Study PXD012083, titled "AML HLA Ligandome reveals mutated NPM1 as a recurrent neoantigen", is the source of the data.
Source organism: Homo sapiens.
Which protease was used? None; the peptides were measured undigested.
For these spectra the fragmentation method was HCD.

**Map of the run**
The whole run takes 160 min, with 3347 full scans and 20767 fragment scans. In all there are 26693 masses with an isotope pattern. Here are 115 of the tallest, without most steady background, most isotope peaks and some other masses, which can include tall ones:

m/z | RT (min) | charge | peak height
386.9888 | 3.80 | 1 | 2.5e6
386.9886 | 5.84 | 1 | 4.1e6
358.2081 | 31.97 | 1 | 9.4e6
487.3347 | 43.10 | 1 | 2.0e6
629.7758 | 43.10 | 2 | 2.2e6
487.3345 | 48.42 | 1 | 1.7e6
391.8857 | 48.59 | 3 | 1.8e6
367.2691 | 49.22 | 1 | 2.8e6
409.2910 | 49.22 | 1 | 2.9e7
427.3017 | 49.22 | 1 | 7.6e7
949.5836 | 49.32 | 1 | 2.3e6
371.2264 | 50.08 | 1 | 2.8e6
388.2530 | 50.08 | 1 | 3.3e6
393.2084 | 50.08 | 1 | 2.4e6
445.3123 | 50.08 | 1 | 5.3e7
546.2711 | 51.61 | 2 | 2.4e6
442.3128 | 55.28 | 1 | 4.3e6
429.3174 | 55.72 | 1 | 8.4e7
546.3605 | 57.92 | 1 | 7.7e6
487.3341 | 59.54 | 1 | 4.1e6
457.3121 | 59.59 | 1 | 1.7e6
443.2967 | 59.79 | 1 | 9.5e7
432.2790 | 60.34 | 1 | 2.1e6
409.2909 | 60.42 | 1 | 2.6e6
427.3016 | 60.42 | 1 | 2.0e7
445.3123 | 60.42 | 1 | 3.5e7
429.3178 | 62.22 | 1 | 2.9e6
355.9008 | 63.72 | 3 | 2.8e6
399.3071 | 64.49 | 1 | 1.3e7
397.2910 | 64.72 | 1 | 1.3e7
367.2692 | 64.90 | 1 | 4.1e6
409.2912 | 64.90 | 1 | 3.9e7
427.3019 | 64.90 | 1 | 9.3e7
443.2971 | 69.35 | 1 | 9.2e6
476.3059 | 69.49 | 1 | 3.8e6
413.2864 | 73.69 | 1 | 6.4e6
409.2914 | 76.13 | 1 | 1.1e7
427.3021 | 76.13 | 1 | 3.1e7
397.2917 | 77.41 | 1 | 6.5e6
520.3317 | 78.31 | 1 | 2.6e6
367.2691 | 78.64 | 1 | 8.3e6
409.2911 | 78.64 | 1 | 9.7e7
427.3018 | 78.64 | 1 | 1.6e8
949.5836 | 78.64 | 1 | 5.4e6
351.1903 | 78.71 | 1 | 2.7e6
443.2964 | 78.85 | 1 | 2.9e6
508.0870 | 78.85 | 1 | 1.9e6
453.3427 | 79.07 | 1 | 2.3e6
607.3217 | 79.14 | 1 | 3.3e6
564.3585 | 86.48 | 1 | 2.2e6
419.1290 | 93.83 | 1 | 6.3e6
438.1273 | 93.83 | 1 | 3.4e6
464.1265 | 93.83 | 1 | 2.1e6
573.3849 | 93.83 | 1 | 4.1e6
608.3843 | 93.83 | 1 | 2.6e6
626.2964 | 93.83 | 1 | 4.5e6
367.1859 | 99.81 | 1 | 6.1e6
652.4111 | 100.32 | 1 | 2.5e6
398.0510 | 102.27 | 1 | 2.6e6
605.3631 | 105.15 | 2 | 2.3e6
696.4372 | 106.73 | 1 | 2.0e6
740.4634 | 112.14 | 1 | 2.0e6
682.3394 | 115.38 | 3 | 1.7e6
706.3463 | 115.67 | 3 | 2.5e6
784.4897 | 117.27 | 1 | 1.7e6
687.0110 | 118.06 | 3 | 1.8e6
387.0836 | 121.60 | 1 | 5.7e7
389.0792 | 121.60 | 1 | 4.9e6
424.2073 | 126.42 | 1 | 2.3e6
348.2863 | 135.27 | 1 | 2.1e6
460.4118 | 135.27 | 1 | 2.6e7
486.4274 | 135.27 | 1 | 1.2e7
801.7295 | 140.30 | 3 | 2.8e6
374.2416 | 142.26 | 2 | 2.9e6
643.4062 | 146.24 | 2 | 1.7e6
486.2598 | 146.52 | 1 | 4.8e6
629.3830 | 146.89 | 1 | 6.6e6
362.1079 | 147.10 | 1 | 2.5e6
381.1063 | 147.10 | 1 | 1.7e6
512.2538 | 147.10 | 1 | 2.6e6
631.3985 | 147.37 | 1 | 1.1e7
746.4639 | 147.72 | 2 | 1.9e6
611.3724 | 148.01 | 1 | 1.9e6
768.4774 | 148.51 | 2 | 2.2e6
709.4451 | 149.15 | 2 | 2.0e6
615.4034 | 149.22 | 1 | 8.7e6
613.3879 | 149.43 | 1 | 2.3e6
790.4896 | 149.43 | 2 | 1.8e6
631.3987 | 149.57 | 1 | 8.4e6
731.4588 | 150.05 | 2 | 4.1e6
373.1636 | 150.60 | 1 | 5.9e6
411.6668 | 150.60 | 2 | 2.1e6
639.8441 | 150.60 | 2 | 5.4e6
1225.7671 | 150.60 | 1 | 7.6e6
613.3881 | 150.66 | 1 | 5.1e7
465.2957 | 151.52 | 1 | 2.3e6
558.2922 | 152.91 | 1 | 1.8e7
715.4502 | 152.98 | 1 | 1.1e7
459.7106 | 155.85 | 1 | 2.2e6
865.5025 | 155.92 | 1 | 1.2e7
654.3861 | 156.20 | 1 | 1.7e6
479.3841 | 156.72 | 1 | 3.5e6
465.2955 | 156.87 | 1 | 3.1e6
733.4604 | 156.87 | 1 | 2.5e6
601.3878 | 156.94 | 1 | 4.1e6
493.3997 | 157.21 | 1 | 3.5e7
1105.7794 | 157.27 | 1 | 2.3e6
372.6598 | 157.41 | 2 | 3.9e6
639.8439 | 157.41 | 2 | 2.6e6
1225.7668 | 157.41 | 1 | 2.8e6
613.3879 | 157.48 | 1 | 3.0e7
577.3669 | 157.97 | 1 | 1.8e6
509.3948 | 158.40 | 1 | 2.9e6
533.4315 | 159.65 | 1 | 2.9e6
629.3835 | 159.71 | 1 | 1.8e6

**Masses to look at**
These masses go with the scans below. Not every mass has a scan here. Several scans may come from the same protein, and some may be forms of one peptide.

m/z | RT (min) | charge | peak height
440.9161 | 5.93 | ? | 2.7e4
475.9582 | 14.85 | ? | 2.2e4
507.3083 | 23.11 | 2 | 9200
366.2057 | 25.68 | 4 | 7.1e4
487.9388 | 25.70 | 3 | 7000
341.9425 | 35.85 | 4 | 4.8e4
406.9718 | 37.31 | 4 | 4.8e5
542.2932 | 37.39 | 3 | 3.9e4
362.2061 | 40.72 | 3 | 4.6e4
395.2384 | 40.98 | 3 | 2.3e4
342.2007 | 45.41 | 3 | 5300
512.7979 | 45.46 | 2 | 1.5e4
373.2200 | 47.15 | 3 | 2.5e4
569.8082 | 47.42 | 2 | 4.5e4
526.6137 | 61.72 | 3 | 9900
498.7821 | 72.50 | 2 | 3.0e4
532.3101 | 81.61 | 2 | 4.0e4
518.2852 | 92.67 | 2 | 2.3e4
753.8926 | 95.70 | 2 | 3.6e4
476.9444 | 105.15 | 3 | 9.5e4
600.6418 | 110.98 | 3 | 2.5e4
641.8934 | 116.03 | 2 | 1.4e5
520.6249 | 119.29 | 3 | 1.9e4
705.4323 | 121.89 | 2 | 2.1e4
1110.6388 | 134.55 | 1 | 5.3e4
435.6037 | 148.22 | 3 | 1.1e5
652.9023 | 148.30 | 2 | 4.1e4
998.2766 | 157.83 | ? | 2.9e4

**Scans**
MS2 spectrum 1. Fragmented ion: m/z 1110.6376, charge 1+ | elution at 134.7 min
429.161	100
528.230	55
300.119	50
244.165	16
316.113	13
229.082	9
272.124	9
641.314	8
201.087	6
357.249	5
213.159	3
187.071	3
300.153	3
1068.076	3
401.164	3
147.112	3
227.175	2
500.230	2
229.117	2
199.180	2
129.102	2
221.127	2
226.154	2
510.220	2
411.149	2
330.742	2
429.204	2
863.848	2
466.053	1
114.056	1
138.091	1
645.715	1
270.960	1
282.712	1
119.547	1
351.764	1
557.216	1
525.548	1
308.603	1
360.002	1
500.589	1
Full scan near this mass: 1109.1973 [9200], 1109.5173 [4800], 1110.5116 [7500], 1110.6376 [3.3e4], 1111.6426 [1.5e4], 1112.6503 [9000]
Best hit: (+42.01)-ADAEVIILPK, 99%
Source protein: H/ACA ribonucleoprotein complex subunit DKC1 (DKC1, O60832)
Explained peaks: 429.161 -> b4, 528.230 -> b5, 300.119 -> b3, 244.165 -> y2, 316.113 -> int(DAE), 229.082 -> b2, 272.124 -> a3, 641.314 -> b6, 201.087 -> a2, 357.249 -> y3, 213.159 -> int(VI), 187.071 -> int(DA), 300.153 -> int(AEV), 401.164 -> a4, 147.112 -> y1, 227.175 -> int(II), 229.117 -> int(EV), 199.180 -> int(II-CO), 129.102 -> y1-H2O, 226.154 -> y2-H2O, 510.220 -> b5-H2O, 114.056 -> b1

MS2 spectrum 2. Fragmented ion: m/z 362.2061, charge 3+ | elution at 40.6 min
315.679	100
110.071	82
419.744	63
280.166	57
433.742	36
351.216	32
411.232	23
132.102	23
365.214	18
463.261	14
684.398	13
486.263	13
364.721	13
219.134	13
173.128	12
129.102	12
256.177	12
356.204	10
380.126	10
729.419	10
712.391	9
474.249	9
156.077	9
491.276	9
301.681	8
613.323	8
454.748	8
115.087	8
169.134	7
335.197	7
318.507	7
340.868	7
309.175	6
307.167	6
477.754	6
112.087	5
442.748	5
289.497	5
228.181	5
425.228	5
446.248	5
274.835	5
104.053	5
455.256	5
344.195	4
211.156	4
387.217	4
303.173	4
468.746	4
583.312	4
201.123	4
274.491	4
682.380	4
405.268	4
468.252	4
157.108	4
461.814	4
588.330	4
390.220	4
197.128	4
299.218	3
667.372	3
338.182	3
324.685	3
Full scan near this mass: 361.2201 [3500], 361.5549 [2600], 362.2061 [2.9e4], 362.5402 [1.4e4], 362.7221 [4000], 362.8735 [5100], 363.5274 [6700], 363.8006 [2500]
Best hit: RVMSRVHSL, 99%
Source protein: SUN domain-containing protein 2 (SUN2, Q9UH99)
Explained peaks: 315.679 -> b5++, 110.071 -> H immonium, 433.742 -> b7++, 132.102 -> y1, 365.214 -> b6++, 219.134 -> y2, 256.177 -> b2, 356.204 -> p-H2O+++, 729.419 -> b6, 712.391 -> b6-NH3, 474.249 -> b4, 613.323 -> b5-NH3, 307.167 -> b5-NH3++, 112.087 -> R-NH3 immonium, 228.181 -> a2, 425.228 -> b7-NH3++, 104.053 -> M immonium, 455.256 -> y4, 387.217 -> b3, 468.746 -> b8-NH3++, 201.123 -> y2-H2O, 468.252 -> b8-H2O++, 338.182 -> y3-H2O

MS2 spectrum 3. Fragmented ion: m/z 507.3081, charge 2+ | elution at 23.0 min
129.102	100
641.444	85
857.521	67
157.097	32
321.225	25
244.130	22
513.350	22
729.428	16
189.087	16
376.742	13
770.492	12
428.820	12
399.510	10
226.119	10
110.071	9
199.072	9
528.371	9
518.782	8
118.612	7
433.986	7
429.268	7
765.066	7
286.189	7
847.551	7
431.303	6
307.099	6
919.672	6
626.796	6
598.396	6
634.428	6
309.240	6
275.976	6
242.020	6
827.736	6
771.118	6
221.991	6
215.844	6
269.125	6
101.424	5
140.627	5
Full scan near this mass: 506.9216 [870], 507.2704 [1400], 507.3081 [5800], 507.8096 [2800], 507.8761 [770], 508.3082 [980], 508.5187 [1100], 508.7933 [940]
Best hit: GVSEPLKRK, 99%
Source protein: Myeloperoxidase (MPO, P05164)
Explained peaks: 129.102 -> a2, 641.444 -> y5, 857.521 -> y7, 157.097 -> b2, 321.225 -> y5++, 244.130 -> b3, 376.742 -> y6-H2O++, 770.492 -> y6, 226.119 -> b3-H2O, 429.268 -> y7++, 286.189 -> y2-NH3, 431.303 -> y3

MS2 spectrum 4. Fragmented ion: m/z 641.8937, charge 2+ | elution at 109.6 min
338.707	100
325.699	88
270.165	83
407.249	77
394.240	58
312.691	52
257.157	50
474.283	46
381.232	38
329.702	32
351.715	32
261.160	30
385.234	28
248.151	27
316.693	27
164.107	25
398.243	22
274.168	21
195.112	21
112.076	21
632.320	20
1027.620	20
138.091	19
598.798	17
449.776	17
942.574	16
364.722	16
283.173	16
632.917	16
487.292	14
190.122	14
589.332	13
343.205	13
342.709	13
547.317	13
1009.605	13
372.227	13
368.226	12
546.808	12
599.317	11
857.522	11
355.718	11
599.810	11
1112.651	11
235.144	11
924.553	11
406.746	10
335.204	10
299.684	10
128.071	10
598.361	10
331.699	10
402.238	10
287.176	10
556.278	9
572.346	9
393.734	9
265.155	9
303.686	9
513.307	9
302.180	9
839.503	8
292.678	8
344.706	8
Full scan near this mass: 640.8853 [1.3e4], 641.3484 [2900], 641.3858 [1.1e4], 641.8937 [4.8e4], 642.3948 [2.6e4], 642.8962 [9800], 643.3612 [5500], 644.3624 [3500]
Best hit: none found

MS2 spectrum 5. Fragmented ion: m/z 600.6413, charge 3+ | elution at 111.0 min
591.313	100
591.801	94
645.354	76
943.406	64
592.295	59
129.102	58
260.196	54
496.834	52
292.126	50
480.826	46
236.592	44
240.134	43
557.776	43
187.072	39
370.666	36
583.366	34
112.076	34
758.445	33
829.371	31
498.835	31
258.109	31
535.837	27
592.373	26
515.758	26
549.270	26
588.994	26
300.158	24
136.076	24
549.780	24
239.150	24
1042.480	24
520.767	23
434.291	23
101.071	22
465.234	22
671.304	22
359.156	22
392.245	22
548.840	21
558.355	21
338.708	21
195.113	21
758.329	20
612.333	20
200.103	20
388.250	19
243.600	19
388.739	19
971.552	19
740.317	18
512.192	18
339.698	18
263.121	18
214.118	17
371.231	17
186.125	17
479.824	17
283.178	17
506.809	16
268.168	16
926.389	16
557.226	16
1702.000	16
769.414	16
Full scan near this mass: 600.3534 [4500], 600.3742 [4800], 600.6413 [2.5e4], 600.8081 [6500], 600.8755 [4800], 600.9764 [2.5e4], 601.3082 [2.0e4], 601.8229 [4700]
Best hit: KDDPSQSANVLGEAQKL, 99%
Source protein: Immunoglobulin G-binding protein A (spa, P38507, Staphylococcus aureus), a common contaminant
Explained peaks: 645.354 -> y6, 943.406 -> b9, 260.196 -> y2, 370.666 -> b7-H2O++, 758.445 -> y7, 829.371 -> b8, 258.109 -> int(GEA), 300.158 -> int(LGE), 1042.480 -> b10, 101.071 -> Q immonium, 671.304 -> b6, 359.156 -> b3, 758.329 -> b7, 388.250 -> y3, 971.552 -> y9, 740.317 -> b7-H2O, 263.121 -> b5-H2O++, 371.231 -> y3-NH3, 926.389 -> b9-NH3

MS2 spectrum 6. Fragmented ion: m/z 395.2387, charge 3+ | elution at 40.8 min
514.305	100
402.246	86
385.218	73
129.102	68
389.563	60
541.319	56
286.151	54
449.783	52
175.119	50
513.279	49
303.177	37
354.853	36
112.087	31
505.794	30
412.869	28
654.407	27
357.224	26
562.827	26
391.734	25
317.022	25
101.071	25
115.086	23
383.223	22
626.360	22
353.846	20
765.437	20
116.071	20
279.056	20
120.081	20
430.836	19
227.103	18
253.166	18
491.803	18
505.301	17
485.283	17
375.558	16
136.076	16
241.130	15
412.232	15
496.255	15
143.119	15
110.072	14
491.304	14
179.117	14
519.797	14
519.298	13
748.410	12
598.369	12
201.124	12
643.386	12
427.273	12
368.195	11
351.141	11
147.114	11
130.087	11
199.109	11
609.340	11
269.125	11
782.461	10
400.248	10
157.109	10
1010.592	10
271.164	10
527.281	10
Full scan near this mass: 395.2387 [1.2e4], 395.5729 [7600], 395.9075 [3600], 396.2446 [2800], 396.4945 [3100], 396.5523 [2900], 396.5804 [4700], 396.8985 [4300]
Best hit: REVQLRVQR, 99%
Source protein: Cathepsin G (CTSG, P08311)
Explained peaks: 514.305 -> y8++, 402.246 -> y3, 385.218 -> b3, 389.563 -> p-NH3+++, 541.319 -> y4-NH3, 286.151 -> b2, 449.783 -> y7++, 175.119 -> y1, 513.279 -> b4, 303.177 -> y2, 112.087 -> R-NH3 immonium, 505.794 -> y8-NH3++, 654.407 -> y5-NH3, 357.224 -> a3, 391.734 -> b6++, 101.071 -> Q immonium, 383.223 -> b6-NH3++, 626.360 -> b5, 765.437 -> b6-NH3, 505.301 -> b8++, 485.283 -> a4, 496.255 -> b4-NH3, 598.369 -> a5, 368.195 -> b3-NH3, 609.340 -> b5-NH3, 269.125 -> b2-NH3, 782.461 -> b6, 400.248 -> y6++, 157.109 -> y1-H2O, 271.164 -> y4-NH3++

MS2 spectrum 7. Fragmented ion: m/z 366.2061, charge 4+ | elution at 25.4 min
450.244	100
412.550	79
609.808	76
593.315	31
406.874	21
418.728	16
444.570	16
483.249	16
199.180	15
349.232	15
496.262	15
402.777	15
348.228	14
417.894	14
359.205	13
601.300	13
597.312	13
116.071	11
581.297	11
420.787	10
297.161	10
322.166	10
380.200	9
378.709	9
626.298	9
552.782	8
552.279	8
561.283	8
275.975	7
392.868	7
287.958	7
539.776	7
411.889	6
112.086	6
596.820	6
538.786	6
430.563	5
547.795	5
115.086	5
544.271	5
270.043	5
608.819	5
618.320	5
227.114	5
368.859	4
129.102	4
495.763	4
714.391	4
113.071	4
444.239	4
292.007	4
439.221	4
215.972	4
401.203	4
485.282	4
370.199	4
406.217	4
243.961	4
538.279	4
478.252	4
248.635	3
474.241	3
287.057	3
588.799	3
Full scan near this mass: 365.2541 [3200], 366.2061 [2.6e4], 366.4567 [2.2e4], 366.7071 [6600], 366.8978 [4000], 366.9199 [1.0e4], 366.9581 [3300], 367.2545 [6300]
Best hit: IIGGRESRPHSRP, 99%
Source protein: Cathepsin G (CTSG, P08311)
Explained peaks: 450.244 -> y12+++, 412.550 -> y11+++, 609.808 -> y11-NH3++, 593.315 -> y5, 418.728 -> y7++, 483.249 -> y8++, 199.180 -> a2, 496.262 -> y4, 359.205 -> y3, 116.071 -> y1, 581.297 -> y10-NH3++, 297.161 -> y5++, 552.782 -> y9-NH3++, 112.086 -> R-NH3 immonium, 618.320 -> y11++, 478.252 -> y4-H2O, 248.635 -> y4++, 474.241 -> y8-H2O++

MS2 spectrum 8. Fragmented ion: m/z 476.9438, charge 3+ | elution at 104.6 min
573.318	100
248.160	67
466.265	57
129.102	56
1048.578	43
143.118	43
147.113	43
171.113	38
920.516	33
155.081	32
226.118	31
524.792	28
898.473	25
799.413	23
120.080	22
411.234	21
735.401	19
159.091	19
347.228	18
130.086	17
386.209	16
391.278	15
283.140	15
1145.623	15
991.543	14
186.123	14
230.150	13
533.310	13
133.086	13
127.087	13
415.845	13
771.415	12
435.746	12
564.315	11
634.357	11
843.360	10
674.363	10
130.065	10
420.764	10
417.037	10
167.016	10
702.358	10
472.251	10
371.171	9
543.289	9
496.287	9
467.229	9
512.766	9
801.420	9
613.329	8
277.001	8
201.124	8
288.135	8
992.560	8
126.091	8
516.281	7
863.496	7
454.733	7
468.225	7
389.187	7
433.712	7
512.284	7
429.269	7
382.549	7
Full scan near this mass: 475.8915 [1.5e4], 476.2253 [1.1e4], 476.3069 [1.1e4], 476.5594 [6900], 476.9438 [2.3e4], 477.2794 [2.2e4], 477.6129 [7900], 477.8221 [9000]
Best hit: IGLPGAGKTTWVTK, 99%
Source protein: Heterogeneous nuclear ribonucleoprotein U (HNRNPU, Q00839)
Explained peaks: 573.318 -> y11++, 248.160 -> y2, 129.102 -> y1-H2O, 1048.578 -> y10, 143.118 -> a2, 147.113 -> y1, 171.113 -> b2, 920.516 -> y8, 155.081 -> int(PG), 226.118 -> int(PGA), 524.792 -> y10++, 411.234 -> int(PGAGK), 735.401 -> y6, 159.091 -> W immonium, 347.228 -> y3, 130.086 -> y1-NH3, 283.140 -> int(PGAG), 1145.623 -> y11, 991.543 -> y9, 186.123 -> int(GK), 230.150 -> y2-H2O, 533.310 -> y4, 127.087 -> int(PG-CO), 564.315 -> y11-H2O++, 634.357 -> y5, 496.287 -> y9++, 201.124 -> int(VT), 288.135 -> int(TW), 516.281 -> y4-NH3, 863.496 -> y7, 512.284 -> int(PGAGKT), 382.549 -> y11+++

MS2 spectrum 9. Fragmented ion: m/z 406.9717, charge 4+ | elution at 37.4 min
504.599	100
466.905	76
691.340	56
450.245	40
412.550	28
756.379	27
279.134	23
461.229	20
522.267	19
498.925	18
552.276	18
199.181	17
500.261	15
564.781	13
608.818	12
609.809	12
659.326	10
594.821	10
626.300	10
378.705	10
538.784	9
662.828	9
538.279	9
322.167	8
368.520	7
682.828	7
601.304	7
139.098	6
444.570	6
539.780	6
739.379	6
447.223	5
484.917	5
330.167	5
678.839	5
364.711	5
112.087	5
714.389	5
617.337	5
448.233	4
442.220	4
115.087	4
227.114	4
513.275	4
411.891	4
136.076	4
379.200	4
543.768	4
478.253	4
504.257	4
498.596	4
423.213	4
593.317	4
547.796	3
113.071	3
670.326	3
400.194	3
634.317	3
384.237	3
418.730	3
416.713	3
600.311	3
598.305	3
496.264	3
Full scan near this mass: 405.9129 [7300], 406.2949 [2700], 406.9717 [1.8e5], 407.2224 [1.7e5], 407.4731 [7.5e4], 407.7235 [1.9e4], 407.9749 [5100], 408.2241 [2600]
Relative to scan 7, the neutral mass is about 163.06 Da heavier. Shifted by that mass, divided by the ion's charge: that scan's y1 to 279.134 (y2 here), y3 to 522.267 (y4 here), y4 to 659.326 (y5 here), y4++ to 330.167 (y5++ here), y5 to 756.379 (y6 here).
Best hit: IIGGRESRPHSRPY, 99%
Source protein: Cathepsin G (CTSG, P08311)
Explained peaks: 504.599 -> y13+++, 466.905 -> y12+++, 691.340 -> y12-NH3++, 756.379 -> y6, 279.134 -> y2, 522.267 -> y4, 199.181 -> a2, 500.261 -> y8++, 564.781 -> y9++, 659.326 -> y5, 662.828 -> y11-NH3++, 330.167 -> y5++, 112.087 -> R-NH3 immonium, 448.233 -> y7-NH3++, 136.076 -> Y immonium, 478.253 -> int(SRPH), 504.257 -> y4-H2O, 400.194 -> int(GGRE), 634.317 -> y10-NH3++, 384.237 -> int(IGGR)

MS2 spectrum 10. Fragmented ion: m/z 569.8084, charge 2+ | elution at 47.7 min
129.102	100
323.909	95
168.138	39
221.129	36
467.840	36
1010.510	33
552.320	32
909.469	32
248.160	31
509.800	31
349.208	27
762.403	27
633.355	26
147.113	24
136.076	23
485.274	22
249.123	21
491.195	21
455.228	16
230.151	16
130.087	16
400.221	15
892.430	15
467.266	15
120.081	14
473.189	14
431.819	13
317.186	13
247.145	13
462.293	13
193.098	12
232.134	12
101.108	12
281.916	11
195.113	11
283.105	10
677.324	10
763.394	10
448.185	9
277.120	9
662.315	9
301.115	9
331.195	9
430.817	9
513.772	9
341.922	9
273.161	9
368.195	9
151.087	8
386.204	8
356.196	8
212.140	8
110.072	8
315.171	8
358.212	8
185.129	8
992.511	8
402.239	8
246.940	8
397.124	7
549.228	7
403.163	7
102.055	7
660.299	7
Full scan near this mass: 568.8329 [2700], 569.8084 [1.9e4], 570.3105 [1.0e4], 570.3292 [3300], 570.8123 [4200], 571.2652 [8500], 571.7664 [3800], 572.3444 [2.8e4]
Best hit: KTFEGNLTTK, 99%
Source protein: Pre-mRNA-processing-splicing factor 8 (PRPF8, Q6P2Q9)
Explained peaks: 129.102 -> y1-H2O, 1010.510 -> y9, 909.469 -> y8, 248.160 -> y2, 349.208 -> y3, 762.403 -> y7, 633.355 -> y6, 147.113 -> y1, 230.151 -> b2, 130.087 -> y1-NH3, 892.430 -> y8-NH3, 120.081 -> F immonium, 317.186 -> y6++, 462.293 -> y4, 101.108 -> a1, 283.105 -> int(EGN-H2O), 677.324 -> b6, 448.185 -> int(FEGN), 301.115 -> int(EGN), 331.195 -> y3-H2O, 386.204 -> int(GNLT), 212.140 -> b2-H2O, 992.511 -> b9, 102.055 -> E immonium, 660.299 -> b6-NH3

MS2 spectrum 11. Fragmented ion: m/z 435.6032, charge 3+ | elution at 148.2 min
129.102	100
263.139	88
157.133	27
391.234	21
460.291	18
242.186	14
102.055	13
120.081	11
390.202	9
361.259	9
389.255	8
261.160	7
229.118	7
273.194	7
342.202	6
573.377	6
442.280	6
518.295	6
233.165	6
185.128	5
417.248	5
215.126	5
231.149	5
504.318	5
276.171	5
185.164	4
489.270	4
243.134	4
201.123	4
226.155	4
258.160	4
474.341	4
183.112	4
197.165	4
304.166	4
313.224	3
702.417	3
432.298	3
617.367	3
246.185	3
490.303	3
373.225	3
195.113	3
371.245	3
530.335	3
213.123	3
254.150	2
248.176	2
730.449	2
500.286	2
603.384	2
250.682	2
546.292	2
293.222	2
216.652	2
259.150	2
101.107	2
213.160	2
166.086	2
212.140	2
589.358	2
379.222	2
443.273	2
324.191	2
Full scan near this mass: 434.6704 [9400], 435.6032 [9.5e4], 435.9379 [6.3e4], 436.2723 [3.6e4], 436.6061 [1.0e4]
Best hit: AIKFLEVIKPF, 99%
Source protein: Protein transport protein Sec61 subunit alpha isoform 1 (SEC61A1, P61619)
Explained peaks: 263.139 -> y2, 157.133 -> a2, 391.234 -> y3, 460.291 -> b4, 102.055 -> E immonium, 120.081 -> F immonium, 390.202 -> int(FLE), 389.255 -> int(IKF), 342.202 -> int(LEV), 573.377 -> b5, 442.280 -> b4-H2O, 518.295 -> int(KFLE), 185.128 -> b2, 504.318 -> y4, 489.270 -> int(FLEV), 313.224 -> b3, 702.417 -> b6, 432.298 -> a4, 373.225 -> y3-H2O, 603.384 -> y5, 101.107 -> K immonium, 166.086 -> y1, 324.191 -> int(LEV-H2O)

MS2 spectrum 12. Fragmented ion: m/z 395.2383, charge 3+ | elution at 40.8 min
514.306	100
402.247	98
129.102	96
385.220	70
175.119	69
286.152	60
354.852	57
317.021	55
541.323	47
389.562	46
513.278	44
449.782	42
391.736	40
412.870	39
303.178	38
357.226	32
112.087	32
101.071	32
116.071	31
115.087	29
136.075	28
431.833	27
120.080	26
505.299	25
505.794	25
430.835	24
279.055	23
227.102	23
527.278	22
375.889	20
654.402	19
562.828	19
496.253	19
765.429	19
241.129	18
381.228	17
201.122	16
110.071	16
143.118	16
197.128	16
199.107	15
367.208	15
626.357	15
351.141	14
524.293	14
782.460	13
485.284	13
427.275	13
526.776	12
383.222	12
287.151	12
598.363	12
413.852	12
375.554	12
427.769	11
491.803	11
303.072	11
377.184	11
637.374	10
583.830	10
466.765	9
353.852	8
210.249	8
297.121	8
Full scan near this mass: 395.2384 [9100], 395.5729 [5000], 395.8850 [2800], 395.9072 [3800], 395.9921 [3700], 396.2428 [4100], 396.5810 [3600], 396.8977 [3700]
The same precursor as scan 6 and at about the same time. Shared peaks include that scan's b6, b6++, b8++, y1, y2, y3, y7++ and y8++.
Best hit: REVQLRVQR, 99%
Source protein: Cathepsin G (CTSG, P08311)
Explained peaks: 514.306 -> y8++, 402.247 -> y3, 385.220 -> b3, 175.119 -> y1, 286.152 -> b2, 541.323 -> y4-NH3, 389.562 -> p-NH3+++, 513.278 -> b4, 449.782 -> y7++, 391.736 -> b6++, 303.178 -> y2, 357.226 -> a3, 112.087 -> R-NH3 immonium, 101.071 -> Q immonium, 505.299 -> b8++, 505.794 -> y8-NH3++, 654.402 -> y5-NH3, 496.253 -> b4-NH3, 765.429 -> b6-NH3, 367.208 -> b3-H2O, 626.357 -> b5, 782.460 -> b6, 485.284 -> a4, 383.222 -> b6-NH3++

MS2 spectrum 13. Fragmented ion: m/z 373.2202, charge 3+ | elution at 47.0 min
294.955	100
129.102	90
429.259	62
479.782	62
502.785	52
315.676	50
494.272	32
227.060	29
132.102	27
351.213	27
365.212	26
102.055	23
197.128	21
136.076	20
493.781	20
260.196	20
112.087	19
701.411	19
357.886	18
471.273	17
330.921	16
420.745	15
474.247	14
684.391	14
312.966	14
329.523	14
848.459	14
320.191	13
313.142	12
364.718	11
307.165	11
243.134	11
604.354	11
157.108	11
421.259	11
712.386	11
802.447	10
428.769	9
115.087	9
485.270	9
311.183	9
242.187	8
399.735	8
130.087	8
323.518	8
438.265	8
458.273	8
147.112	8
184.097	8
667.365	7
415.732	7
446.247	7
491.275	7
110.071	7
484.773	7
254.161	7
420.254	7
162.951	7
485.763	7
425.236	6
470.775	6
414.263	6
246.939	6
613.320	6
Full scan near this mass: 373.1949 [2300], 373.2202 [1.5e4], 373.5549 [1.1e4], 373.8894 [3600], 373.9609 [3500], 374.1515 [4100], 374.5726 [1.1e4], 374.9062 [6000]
Best hit: RPGYRVKEI, 99%
Source protein: Histone deacetylase complex subunit SAP18 (SAP18, O00422)
Explained peaks: 429.259 -> b7++, 315.676 -> b5++, 132.102 -> y1, 365.212 -> b6++, 102.055 -> E immonium, 136.076 -> Y immonium, 493.781 -> b8++, 112.087 -> R-NH3 immonium, 701.411 -> int(PGYRVK), 420.745 -> b7-NH3++, 474.247 -> b4, 307.165 -> b5-NH3++, 243.134 -> y2-H2O, 712.386 -> b6-NH3, 485.270 -> b8-NH3++, 311.183 -> b3, 484.773 -> b8-H2O++, 254.161 -> b2, 420.254 -> b7-H2O++, 613.320 -> b5-NH3

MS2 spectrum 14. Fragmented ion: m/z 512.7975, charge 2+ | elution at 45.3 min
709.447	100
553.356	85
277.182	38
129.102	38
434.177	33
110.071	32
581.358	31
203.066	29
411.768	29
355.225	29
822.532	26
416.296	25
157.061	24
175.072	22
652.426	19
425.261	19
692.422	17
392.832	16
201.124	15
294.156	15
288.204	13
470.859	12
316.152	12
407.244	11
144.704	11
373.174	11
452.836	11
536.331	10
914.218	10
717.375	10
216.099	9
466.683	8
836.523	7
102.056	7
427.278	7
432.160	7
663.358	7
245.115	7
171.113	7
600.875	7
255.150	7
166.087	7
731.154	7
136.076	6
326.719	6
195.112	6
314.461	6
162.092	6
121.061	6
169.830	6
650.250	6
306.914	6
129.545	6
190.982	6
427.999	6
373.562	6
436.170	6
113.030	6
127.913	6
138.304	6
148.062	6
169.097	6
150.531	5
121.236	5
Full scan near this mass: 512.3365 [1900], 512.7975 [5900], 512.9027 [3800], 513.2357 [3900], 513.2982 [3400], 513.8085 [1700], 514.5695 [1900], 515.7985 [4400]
Best hit: SDLGVHLRK, 99%
Source protein: Transcriptional repressor CTCF (CTCF, P49711)
Explained peaks: 709.447 -> y6, 553.356 -> y4, 277.182 -> y4++, 129.102 -> y1-H2O, 110.071 -> H immonium, 203.066 -> b2, 411.768 -> y7++, 355.225 -> y6++, 822.532 -> y7, 416.296 -> y3, 175.072 -> a2, 652.426 -> y5, 692.422 -> y6-NH3, 294.156 -> int(GVH), 316.152 -> b3, 373.174 -> b4, 536.331 -> y4-NH3, 171.113 -> int(LG), 326.719 -> y5++

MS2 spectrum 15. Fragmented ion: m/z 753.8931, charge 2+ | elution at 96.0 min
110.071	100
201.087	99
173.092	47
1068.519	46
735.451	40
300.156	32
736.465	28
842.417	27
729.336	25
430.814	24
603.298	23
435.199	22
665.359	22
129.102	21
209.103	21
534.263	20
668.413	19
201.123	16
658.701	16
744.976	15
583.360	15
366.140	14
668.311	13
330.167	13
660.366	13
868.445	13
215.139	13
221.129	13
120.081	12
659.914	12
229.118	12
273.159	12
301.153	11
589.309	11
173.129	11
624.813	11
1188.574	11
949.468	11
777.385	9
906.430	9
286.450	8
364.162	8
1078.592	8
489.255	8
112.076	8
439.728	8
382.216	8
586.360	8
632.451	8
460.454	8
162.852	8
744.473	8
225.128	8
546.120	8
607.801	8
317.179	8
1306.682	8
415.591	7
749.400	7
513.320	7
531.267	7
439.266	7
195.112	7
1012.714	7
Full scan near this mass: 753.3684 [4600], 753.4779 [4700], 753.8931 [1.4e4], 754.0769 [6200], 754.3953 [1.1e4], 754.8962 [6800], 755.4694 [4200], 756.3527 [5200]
Best hit: AEVEGKDLPEHAVL, 99%
Source protein: Heterogeneous nuclear ribonucleoprotein U (HNRNPU, Q00839)
Explained peaks: 110.071 -> H immonium, 201.087 -> b2, 173.092 -> a2, 1068.519 -> b10, 300.156 -> b3, 842.417 -> b8, 729.336 -> b7, 603.298 -> b11++, 435.199 -> int(PEHA), 665.359 -> y6, 209.103 -> int(HA), 534.263 -> int(PEHAV), 201.123 -> int(EV-CO), 229.118 -> int(EV), 1188.574 -> b11-NH3, 364.162 -> int(PEH), 1078.592 -> y10, 1306.682 -> y12, 439.266 -> y4

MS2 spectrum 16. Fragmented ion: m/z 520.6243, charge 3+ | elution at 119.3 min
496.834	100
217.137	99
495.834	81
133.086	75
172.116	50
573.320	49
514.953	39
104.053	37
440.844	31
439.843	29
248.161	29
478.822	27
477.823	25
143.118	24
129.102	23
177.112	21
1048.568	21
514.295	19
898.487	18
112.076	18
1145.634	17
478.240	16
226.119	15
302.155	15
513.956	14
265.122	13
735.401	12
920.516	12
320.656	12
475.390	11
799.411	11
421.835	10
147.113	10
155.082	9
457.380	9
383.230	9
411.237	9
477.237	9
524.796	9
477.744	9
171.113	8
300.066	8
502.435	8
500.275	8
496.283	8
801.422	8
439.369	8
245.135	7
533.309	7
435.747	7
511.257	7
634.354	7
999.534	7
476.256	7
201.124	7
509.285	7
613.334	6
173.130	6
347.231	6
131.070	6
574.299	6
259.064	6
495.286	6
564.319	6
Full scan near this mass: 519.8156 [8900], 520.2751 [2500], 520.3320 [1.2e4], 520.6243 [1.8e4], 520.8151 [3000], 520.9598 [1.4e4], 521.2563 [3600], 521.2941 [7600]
Relative to scan 8, the neutral mass is about 131.04 Da heavier. Recurring here: that scan's y5, y6, y8, y9++, y10, y10++, y11 and y11++. Shifted by that mass: scan 8's b2 to 302.155 (b3 here).
Best hit: MIGLPGAGKTTWVTK, 99%
Source protein: Heterogeneous nuclear ribonucleoprotein U (HNRNPU, Q00839)
Explained peaks: 217.137 -> a2, 573.320 -> y11++, 514.953 -> p-NH3+++, 104.053 -> M immonium, 248.161 -> y2, 129.102 -> y1-H2O, 1048.568 -> y10, 1145.634 -> y11, 226.119 -> int(PGA), 302.155 -> b3, 735.401 -> y6, 920.516 -> y8, 147.113 -> y1, 411.237 -> int(PGAGK), 524.796 -> y10++, 496.283 -> y9++, 245.135 -> b2, 533.309 -> y4, 634.354 -> y5, 347.231 -> y3, 564.319 -> y11-H2O++

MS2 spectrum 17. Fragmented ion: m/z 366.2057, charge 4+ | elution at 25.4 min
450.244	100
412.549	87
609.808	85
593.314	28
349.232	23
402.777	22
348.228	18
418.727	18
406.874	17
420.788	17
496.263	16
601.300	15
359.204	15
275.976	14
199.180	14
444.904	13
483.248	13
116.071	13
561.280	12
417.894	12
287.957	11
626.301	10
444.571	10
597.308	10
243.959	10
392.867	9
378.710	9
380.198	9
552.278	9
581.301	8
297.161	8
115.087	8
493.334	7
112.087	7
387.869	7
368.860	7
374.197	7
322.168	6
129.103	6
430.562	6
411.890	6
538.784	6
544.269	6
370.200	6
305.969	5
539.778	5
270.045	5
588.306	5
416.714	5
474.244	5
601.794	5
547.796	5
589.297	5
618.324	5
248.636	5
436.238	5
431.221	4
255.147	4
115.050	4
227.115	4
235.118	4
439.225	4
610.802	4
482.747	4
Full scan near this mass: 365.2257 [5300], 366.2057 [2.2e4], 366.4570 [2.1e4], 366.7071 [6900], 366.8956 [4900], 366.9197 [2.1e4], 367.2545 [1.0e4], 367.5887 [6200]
The same precursor as scan 7 and at about the same time. Recurring here: that scan's y4++, y5, y5++, y7++, y8++, y11++, y11+++ and y12+++.
Best hit: IIGGRESRPHSRP, 99%
Source protein: Cathepsin G (CTSG, P08311)
Explained peaks: 450.244 -> y12+++, 412.549 -> y11+++, 609.808 -> y11-NH3++, 593.314 -> y5, 418.727 -> y7++, 496.263 -> y4, 359.204 -> y3, 199.180 -> a2, 483.248 -> y8++, 116.071 -> y1, 581.301 -> y10-NH3++, 297.161 -> y5++, 112.087 -> R-NH3 immonium, 474.244 -> y8-H2O++, 618.324 -> y11++, 248.636 -> y4++, 255.147 -> y2-NH3, 115.050 -> int(GG), 235.118 -> int(PH)

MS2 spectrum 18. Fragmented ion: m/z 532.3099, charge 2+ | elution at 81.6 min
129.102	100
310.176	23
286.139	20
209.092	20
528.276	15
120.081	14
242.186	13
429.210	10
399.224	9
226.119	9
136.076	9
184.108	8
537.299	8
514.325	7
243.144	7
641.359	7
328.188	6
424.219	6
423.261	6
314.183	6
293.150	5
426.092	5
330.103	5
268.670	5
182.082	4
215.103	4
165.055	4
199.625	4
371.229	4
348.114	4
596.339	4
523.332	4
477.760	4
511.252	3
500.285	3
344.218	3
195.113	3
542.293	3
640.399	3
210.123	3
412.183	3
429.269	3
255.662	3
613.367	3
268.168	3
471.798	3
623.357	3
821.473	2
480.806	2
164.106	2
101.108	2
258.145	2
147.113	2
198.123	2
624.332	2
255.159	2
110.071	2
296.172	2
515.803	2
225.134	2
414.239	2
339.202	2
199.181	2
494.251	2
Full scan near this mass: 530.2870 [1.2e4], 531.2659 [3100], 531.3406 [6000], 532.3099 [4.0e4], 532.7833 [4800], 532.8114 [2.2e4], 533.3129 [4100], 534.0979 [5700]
Best hit: NKADVILKY, 99%
Source protein: Eukaryotic translation initiation factor 1A, Y-chromosomal (EIF1AY, O14602) (or a close relative)
Explained peaks: 310.176 -> y2, 286.139 -> int(ADV), 528.276 -> b5, 429.210 -> b4, 399.224 -> int(ADVI), 226.119 -> b2-NH3, 136.076 -> Y immonium, 243.144 -> b2, 641.359 -> b6, 328.188 -> int(DVI), 423.261 -> y3, 314.183 -> b3, 293.150 -> y2-NH3, 182.082 -> y1, 511.252 -> b5-NH3, 500.285 -> a5, 412.183 -> b4-NH3, 613.367 -> a6, 623.357 -> b6-H2O, 821.473 -> y7, 101.108 -> K immonium, 624.332 -> b6-NH3, 296.172 -> b3-H2O, 225.134 -> b2-H2O

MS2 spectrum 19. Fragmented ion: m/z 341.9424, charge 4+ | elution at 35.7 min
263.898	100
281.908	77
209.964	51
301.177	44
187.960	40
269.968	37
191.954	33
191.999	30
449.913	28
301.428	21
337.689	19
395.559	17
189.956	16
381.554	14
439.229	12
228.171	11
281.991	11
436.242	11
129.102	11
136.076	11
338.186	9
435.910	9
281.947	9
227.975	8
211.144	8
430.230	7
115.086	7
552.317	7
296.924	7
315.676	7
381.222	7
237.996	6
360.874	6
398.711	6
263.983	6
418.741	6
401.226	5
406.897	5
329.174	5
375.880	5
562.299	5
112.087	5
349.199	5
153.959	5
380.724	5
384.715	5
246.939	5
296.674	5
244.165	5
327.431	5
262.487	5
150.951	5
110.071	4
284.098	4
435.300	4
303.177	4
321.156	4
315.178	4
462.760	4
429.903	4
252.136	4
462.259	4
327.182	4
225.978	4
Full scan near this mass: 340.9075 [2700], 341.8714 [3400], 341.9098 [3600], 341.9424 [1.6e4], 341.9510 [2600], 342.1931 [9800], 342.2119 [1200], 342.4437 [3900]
Best hit: (+42.01)-SRRSQRLTRY, 90%
Source protein: SUN domain-containing protein 2 (SUN2, Q9UH99)
Explained peaks: 337.689 -> p-NH3++++, 439.229 -> y3, 136.076 -> Y immonium, 338.186 -> y2, 552.317 -> y4, 398.711 -> b6-NH3++, 418.741 -> y6++, 329.174 -> b5++, 112.087 -> R-NH3 immonium, 321.156 -> y2-NH3, 462.760 -> y7++ iso1, 462.259 -> y7++

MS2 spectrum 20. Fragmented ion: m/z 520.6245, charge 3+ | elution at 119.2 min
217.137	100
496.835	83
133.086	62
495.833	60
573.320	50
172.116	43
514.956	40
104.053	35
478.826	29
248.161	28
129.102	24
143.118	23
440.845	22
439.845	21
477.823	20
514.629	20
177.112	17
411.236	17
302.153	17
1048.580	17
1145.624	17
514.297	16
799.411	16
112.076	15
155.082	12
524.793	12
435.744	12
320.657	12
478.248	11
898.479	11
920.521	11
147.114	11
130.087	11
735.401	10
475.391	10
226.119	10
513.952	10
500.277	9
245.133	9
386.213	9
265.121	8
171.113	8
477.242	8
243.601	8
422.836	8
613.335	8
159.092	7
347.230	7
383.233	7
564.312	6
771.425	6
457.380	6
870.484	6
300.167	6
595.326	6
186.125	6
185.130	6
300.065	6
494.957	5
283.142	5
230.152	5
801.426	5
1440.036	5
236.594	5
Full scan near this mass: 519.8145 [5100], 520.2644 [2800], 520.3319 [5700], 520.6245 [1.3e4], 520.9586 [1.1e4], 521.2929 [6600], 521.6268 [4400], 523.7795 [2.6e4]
Same precursor as scan 16 and at about the same time. Recurring here: scan 16's y2, y3, y6, y8, y10, y10++, y11 and y11++.
Best hit: MIGLPGAGKTTWVTK, 99%
Source protein: Heterogeneous nuclear ribonucleoprotein U (HNRNPU, Q00839)
Explained peaks: 217.137 -> a2, 573.320 -> y11++, 104.053 -> M immonium, 248.161 -> y2, 129.102 -> y1-H2O, 411.236 -> int(PGAGK), 302.153 -> b3, 1048.580 -> y10, 1145.624 -> y11, 524.793 -> y10++, 920.521 -> y8, 147.114 -> y1, 130.087 -> y1-NH3, 735.401 -> y6, 226.119 -> int(PGA), 245.133 -> b2, 159.092 -> W immonium, 347.230 -> y3, 564.312 -> y11-H2O++, 283.142 -> int(PGAG), 230.152 -> y2-H2O

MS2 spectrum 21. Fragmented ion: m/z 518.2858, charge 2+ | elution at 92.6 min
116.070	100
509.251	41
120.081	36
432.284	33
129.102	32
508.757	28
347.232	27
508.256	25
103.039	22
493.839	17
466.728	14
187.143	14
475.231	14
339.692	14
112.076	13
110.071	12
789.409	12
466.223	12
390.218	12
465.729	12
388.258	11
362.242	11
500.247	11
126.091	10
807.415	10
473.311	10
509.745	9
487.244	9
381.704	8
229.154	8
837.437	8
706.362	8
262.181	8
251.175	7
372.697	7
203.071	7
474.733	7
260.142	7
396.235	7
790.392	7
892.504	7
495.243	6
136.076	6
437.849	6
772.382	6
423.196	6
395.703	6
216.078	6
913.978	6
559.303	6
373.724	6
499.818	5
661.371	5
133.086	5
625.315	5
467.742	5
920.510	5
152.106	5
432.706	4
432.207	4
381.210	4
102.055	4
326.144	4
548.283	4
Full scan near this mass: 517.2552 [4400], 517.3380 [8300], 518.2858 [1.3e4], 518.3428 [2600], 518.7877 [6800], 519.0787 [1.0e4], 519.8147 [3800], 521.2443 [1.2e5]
Best hit: KMKGNFTLP, 99%
Source protein: Heterogeneous nuclear ribonucleoprotein U (HNRNPU, Q00839)
Explained peaks: 116.070 -> y1, 120.081 -> F immonium, 789.409 -> b7-H2O, 807.415 -> b7, 229.154 -> y2, 706.362 -> b6, 260.142 -> b2, 790.392 -> b7-NH3, 892.504 -> a8, 395.703 -> b7-NH3++, 559.303 -> b5, 920.510 -> b8

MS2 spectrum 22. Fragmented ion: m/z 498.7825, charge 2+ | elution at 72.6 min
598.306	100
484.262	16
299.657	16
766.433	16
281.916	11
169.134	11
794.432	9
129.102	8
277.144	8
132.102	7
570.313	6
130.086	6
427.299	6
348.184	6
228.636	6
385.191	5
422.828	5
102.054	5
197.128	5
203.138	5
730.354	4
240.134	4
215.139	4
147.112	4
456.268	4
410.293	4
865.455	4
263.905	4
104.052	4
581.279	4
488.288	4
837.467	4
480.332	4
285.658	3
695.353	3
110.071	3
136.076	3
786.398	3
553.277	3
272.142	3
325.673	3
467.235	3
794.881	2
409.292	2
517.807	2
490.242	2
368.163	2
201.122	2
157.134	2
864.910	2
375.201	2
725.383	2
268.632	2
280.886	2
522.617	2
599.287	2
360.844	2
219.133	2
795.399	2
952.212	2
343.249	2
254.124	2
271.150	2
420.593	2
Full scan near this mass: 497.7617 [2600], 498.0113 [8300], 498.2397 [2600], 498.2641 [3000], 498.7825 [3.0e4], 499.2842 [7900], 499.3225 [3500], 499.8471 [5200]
Best hit: NRNVNPVAL, 99%
Source protein: Cathepsin G (CTSG, P08311)
Explained peaks: 598.306 -> b5, 484.262 -> b4, 299.657 -> b5++, 766.433 -> a7, 169.134 -> int(PV-CO), 794.432 -> b7, 132.102 -> y1, 570.313 -> a5, 348.184 -> b6++, 385.191 -> b3, 197.128 -> int(PV), 203.138 -> y2, 456.268 -> a4, 865.455 -> b8, 581.279 -> b5-NH3, 837.467 -> a8, 695.353 -> b6, 467.235 -> b4-NH3, 368.163 -> b3-NH3, 254.124 -> b2-NH3, 271.150 -> b2

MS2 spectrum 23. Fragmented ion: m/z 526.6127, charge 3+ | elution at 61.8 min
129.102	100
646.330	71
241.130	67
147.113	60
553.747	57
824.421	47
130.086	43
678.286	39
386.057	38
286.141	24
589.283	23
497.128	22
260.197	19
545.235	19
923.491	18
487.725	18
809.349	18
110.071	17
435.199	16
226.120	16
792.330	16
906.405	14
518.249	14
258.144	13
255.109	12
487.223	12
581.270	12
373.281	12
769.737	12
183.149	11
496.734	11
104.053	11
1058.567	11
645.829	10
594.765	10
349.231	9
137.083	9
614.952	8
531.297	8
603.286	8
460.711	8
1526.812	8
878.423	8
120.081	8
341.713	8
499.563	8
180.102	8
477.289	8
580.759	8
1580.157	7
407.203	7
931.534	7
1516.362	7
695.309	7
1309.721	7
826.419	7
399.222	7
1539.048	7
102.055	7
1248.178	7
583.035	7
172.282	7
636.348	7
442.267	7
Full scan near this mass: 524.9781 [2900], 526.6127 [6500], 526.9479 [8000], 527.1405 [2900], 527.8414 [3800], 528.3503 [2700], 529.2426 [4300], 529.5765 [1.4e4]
Best hit: RDYQDNKADVILK, 99%
Source protein: Eukaryotic translation initiation factor 1A, Y-chromosomal (EIF1AY, O14602) (or a close relative)
Explained peaks: 129.102 -> y1-H2O, 147.113 -> y1, 553.747 -> b9++, 130.086 -> y1-NH3, 678.286 -> b5, 286.141 -> int(ADV), 260.197 -> y2, 545.235 -> b9-NH3++, 487.725 -> b8-NH3++, 435.199 -> b3, 792.330 -> b6, 255.109 -> b2-NH3, 487.223 -> b8-H2O++, 373.281 -> y3, 594.765 -> b10-NH3++, 603.286 -> b10++, 460.711 -> b7++, 407.203 -> a3, 399.222 -> int(ADVI), 442.267 -> y8-NH3++

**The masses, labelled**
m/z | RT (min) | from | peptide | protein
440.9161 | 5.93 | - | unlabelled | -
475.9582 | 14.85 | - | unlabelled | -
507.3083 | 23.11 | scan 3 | GVSEPLKRK | MPO
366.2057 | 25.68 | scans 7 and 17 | IIGGRESRPHSRP | CTSG
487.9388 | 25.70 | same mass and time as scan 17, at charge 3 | IIGGRESRPHSRP | CTSG
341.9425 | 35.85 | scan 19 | (+42.01)-SRRSQRLTRY | SUN2
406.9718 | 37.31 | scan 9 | IIGGRESRPHSRPY | CTSG
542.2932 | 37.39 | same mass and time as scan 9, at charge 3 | IIGGRESRPHSRPY | CTSG
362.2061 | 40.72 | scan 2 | RVMSRVHSL | SUN2
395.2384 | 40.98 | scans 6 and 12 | REVQLRVQR | CTSG
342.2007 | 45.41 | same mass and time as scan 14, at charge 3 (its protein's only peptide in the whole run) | SDLGVHLRK | CTCF (rests on one peptide)
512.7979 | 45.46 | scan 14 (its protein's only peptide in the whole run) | SDLGVHLRK | CTCF (rests on one peptide)
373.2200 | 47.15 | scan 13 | RPGYRVKEI | SAP18
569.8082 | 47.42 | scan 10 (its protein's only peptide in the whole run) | KTFEGNLTTK | PRPF8 (rests on one peptide)
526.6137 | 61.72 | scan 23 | RDYQDNKADVILK | EIF1AY (or a close relative)
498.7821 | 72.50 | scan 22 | NRNVNPVAL | CTSG
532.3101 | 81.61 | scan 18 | NKADVILKY | EIF1AY (or a close relative)
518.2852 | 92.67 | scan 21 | KMKGNFTLP | HNRNPU
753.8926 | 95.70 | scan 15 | AEVEGKDLPEHAVL | HNRNPU
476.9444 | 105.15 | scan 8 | IGLPGAGKTTWVTK | HNRNPU
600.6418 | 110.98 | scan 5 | KDDPSQSANVLGEAQKL | spa of Staphylococcus aureus, a contaminant
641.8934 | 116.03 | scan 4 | unlabelled | -
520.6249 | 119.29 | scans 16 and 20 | MIGLPGAGKTTWVTK | HNRNPU
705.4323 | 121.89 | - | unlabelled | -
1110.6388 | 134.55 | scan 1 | (+42.01)-ADAEVIILPK | DKC1
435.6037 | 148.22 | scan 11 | AIKFLEVIKPF | SEC61A1
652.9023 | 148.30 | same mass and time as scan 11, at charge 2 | AIKFLEVIKPF | SEC61A1
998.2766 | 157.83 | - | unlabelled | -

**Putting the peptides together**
- Scans 2 and 19: 2 peptides of SUN domain-containing protein 2 (SUN2, Q9UH99). These scans cover residues 2-11 and 275-283 of its 717 residues.
- Scans 6, 7, 9, 12, 17 and 22: 4 peptides of Cathepsin G (CTSG, P08311). These scans cover residues 21-34, 121-129 and 160-168 of its 255 residues.
- Scans 8, 15, 16, 20 and 21: 4 peptides of Heterogeneous nuclear ribonucleoprotein U (HNRNPU, Q00839). These scans cover residues 502-516 and 621-643 of its 825 residues.
- Scans 18 and 23: 2 peptides of Eukaryotic translation initiation factor 1A, Y-chromosomal (EIF1AY, O14602). These scans cover residues 82-95 of its 144 residues. Each could also come from a close relative.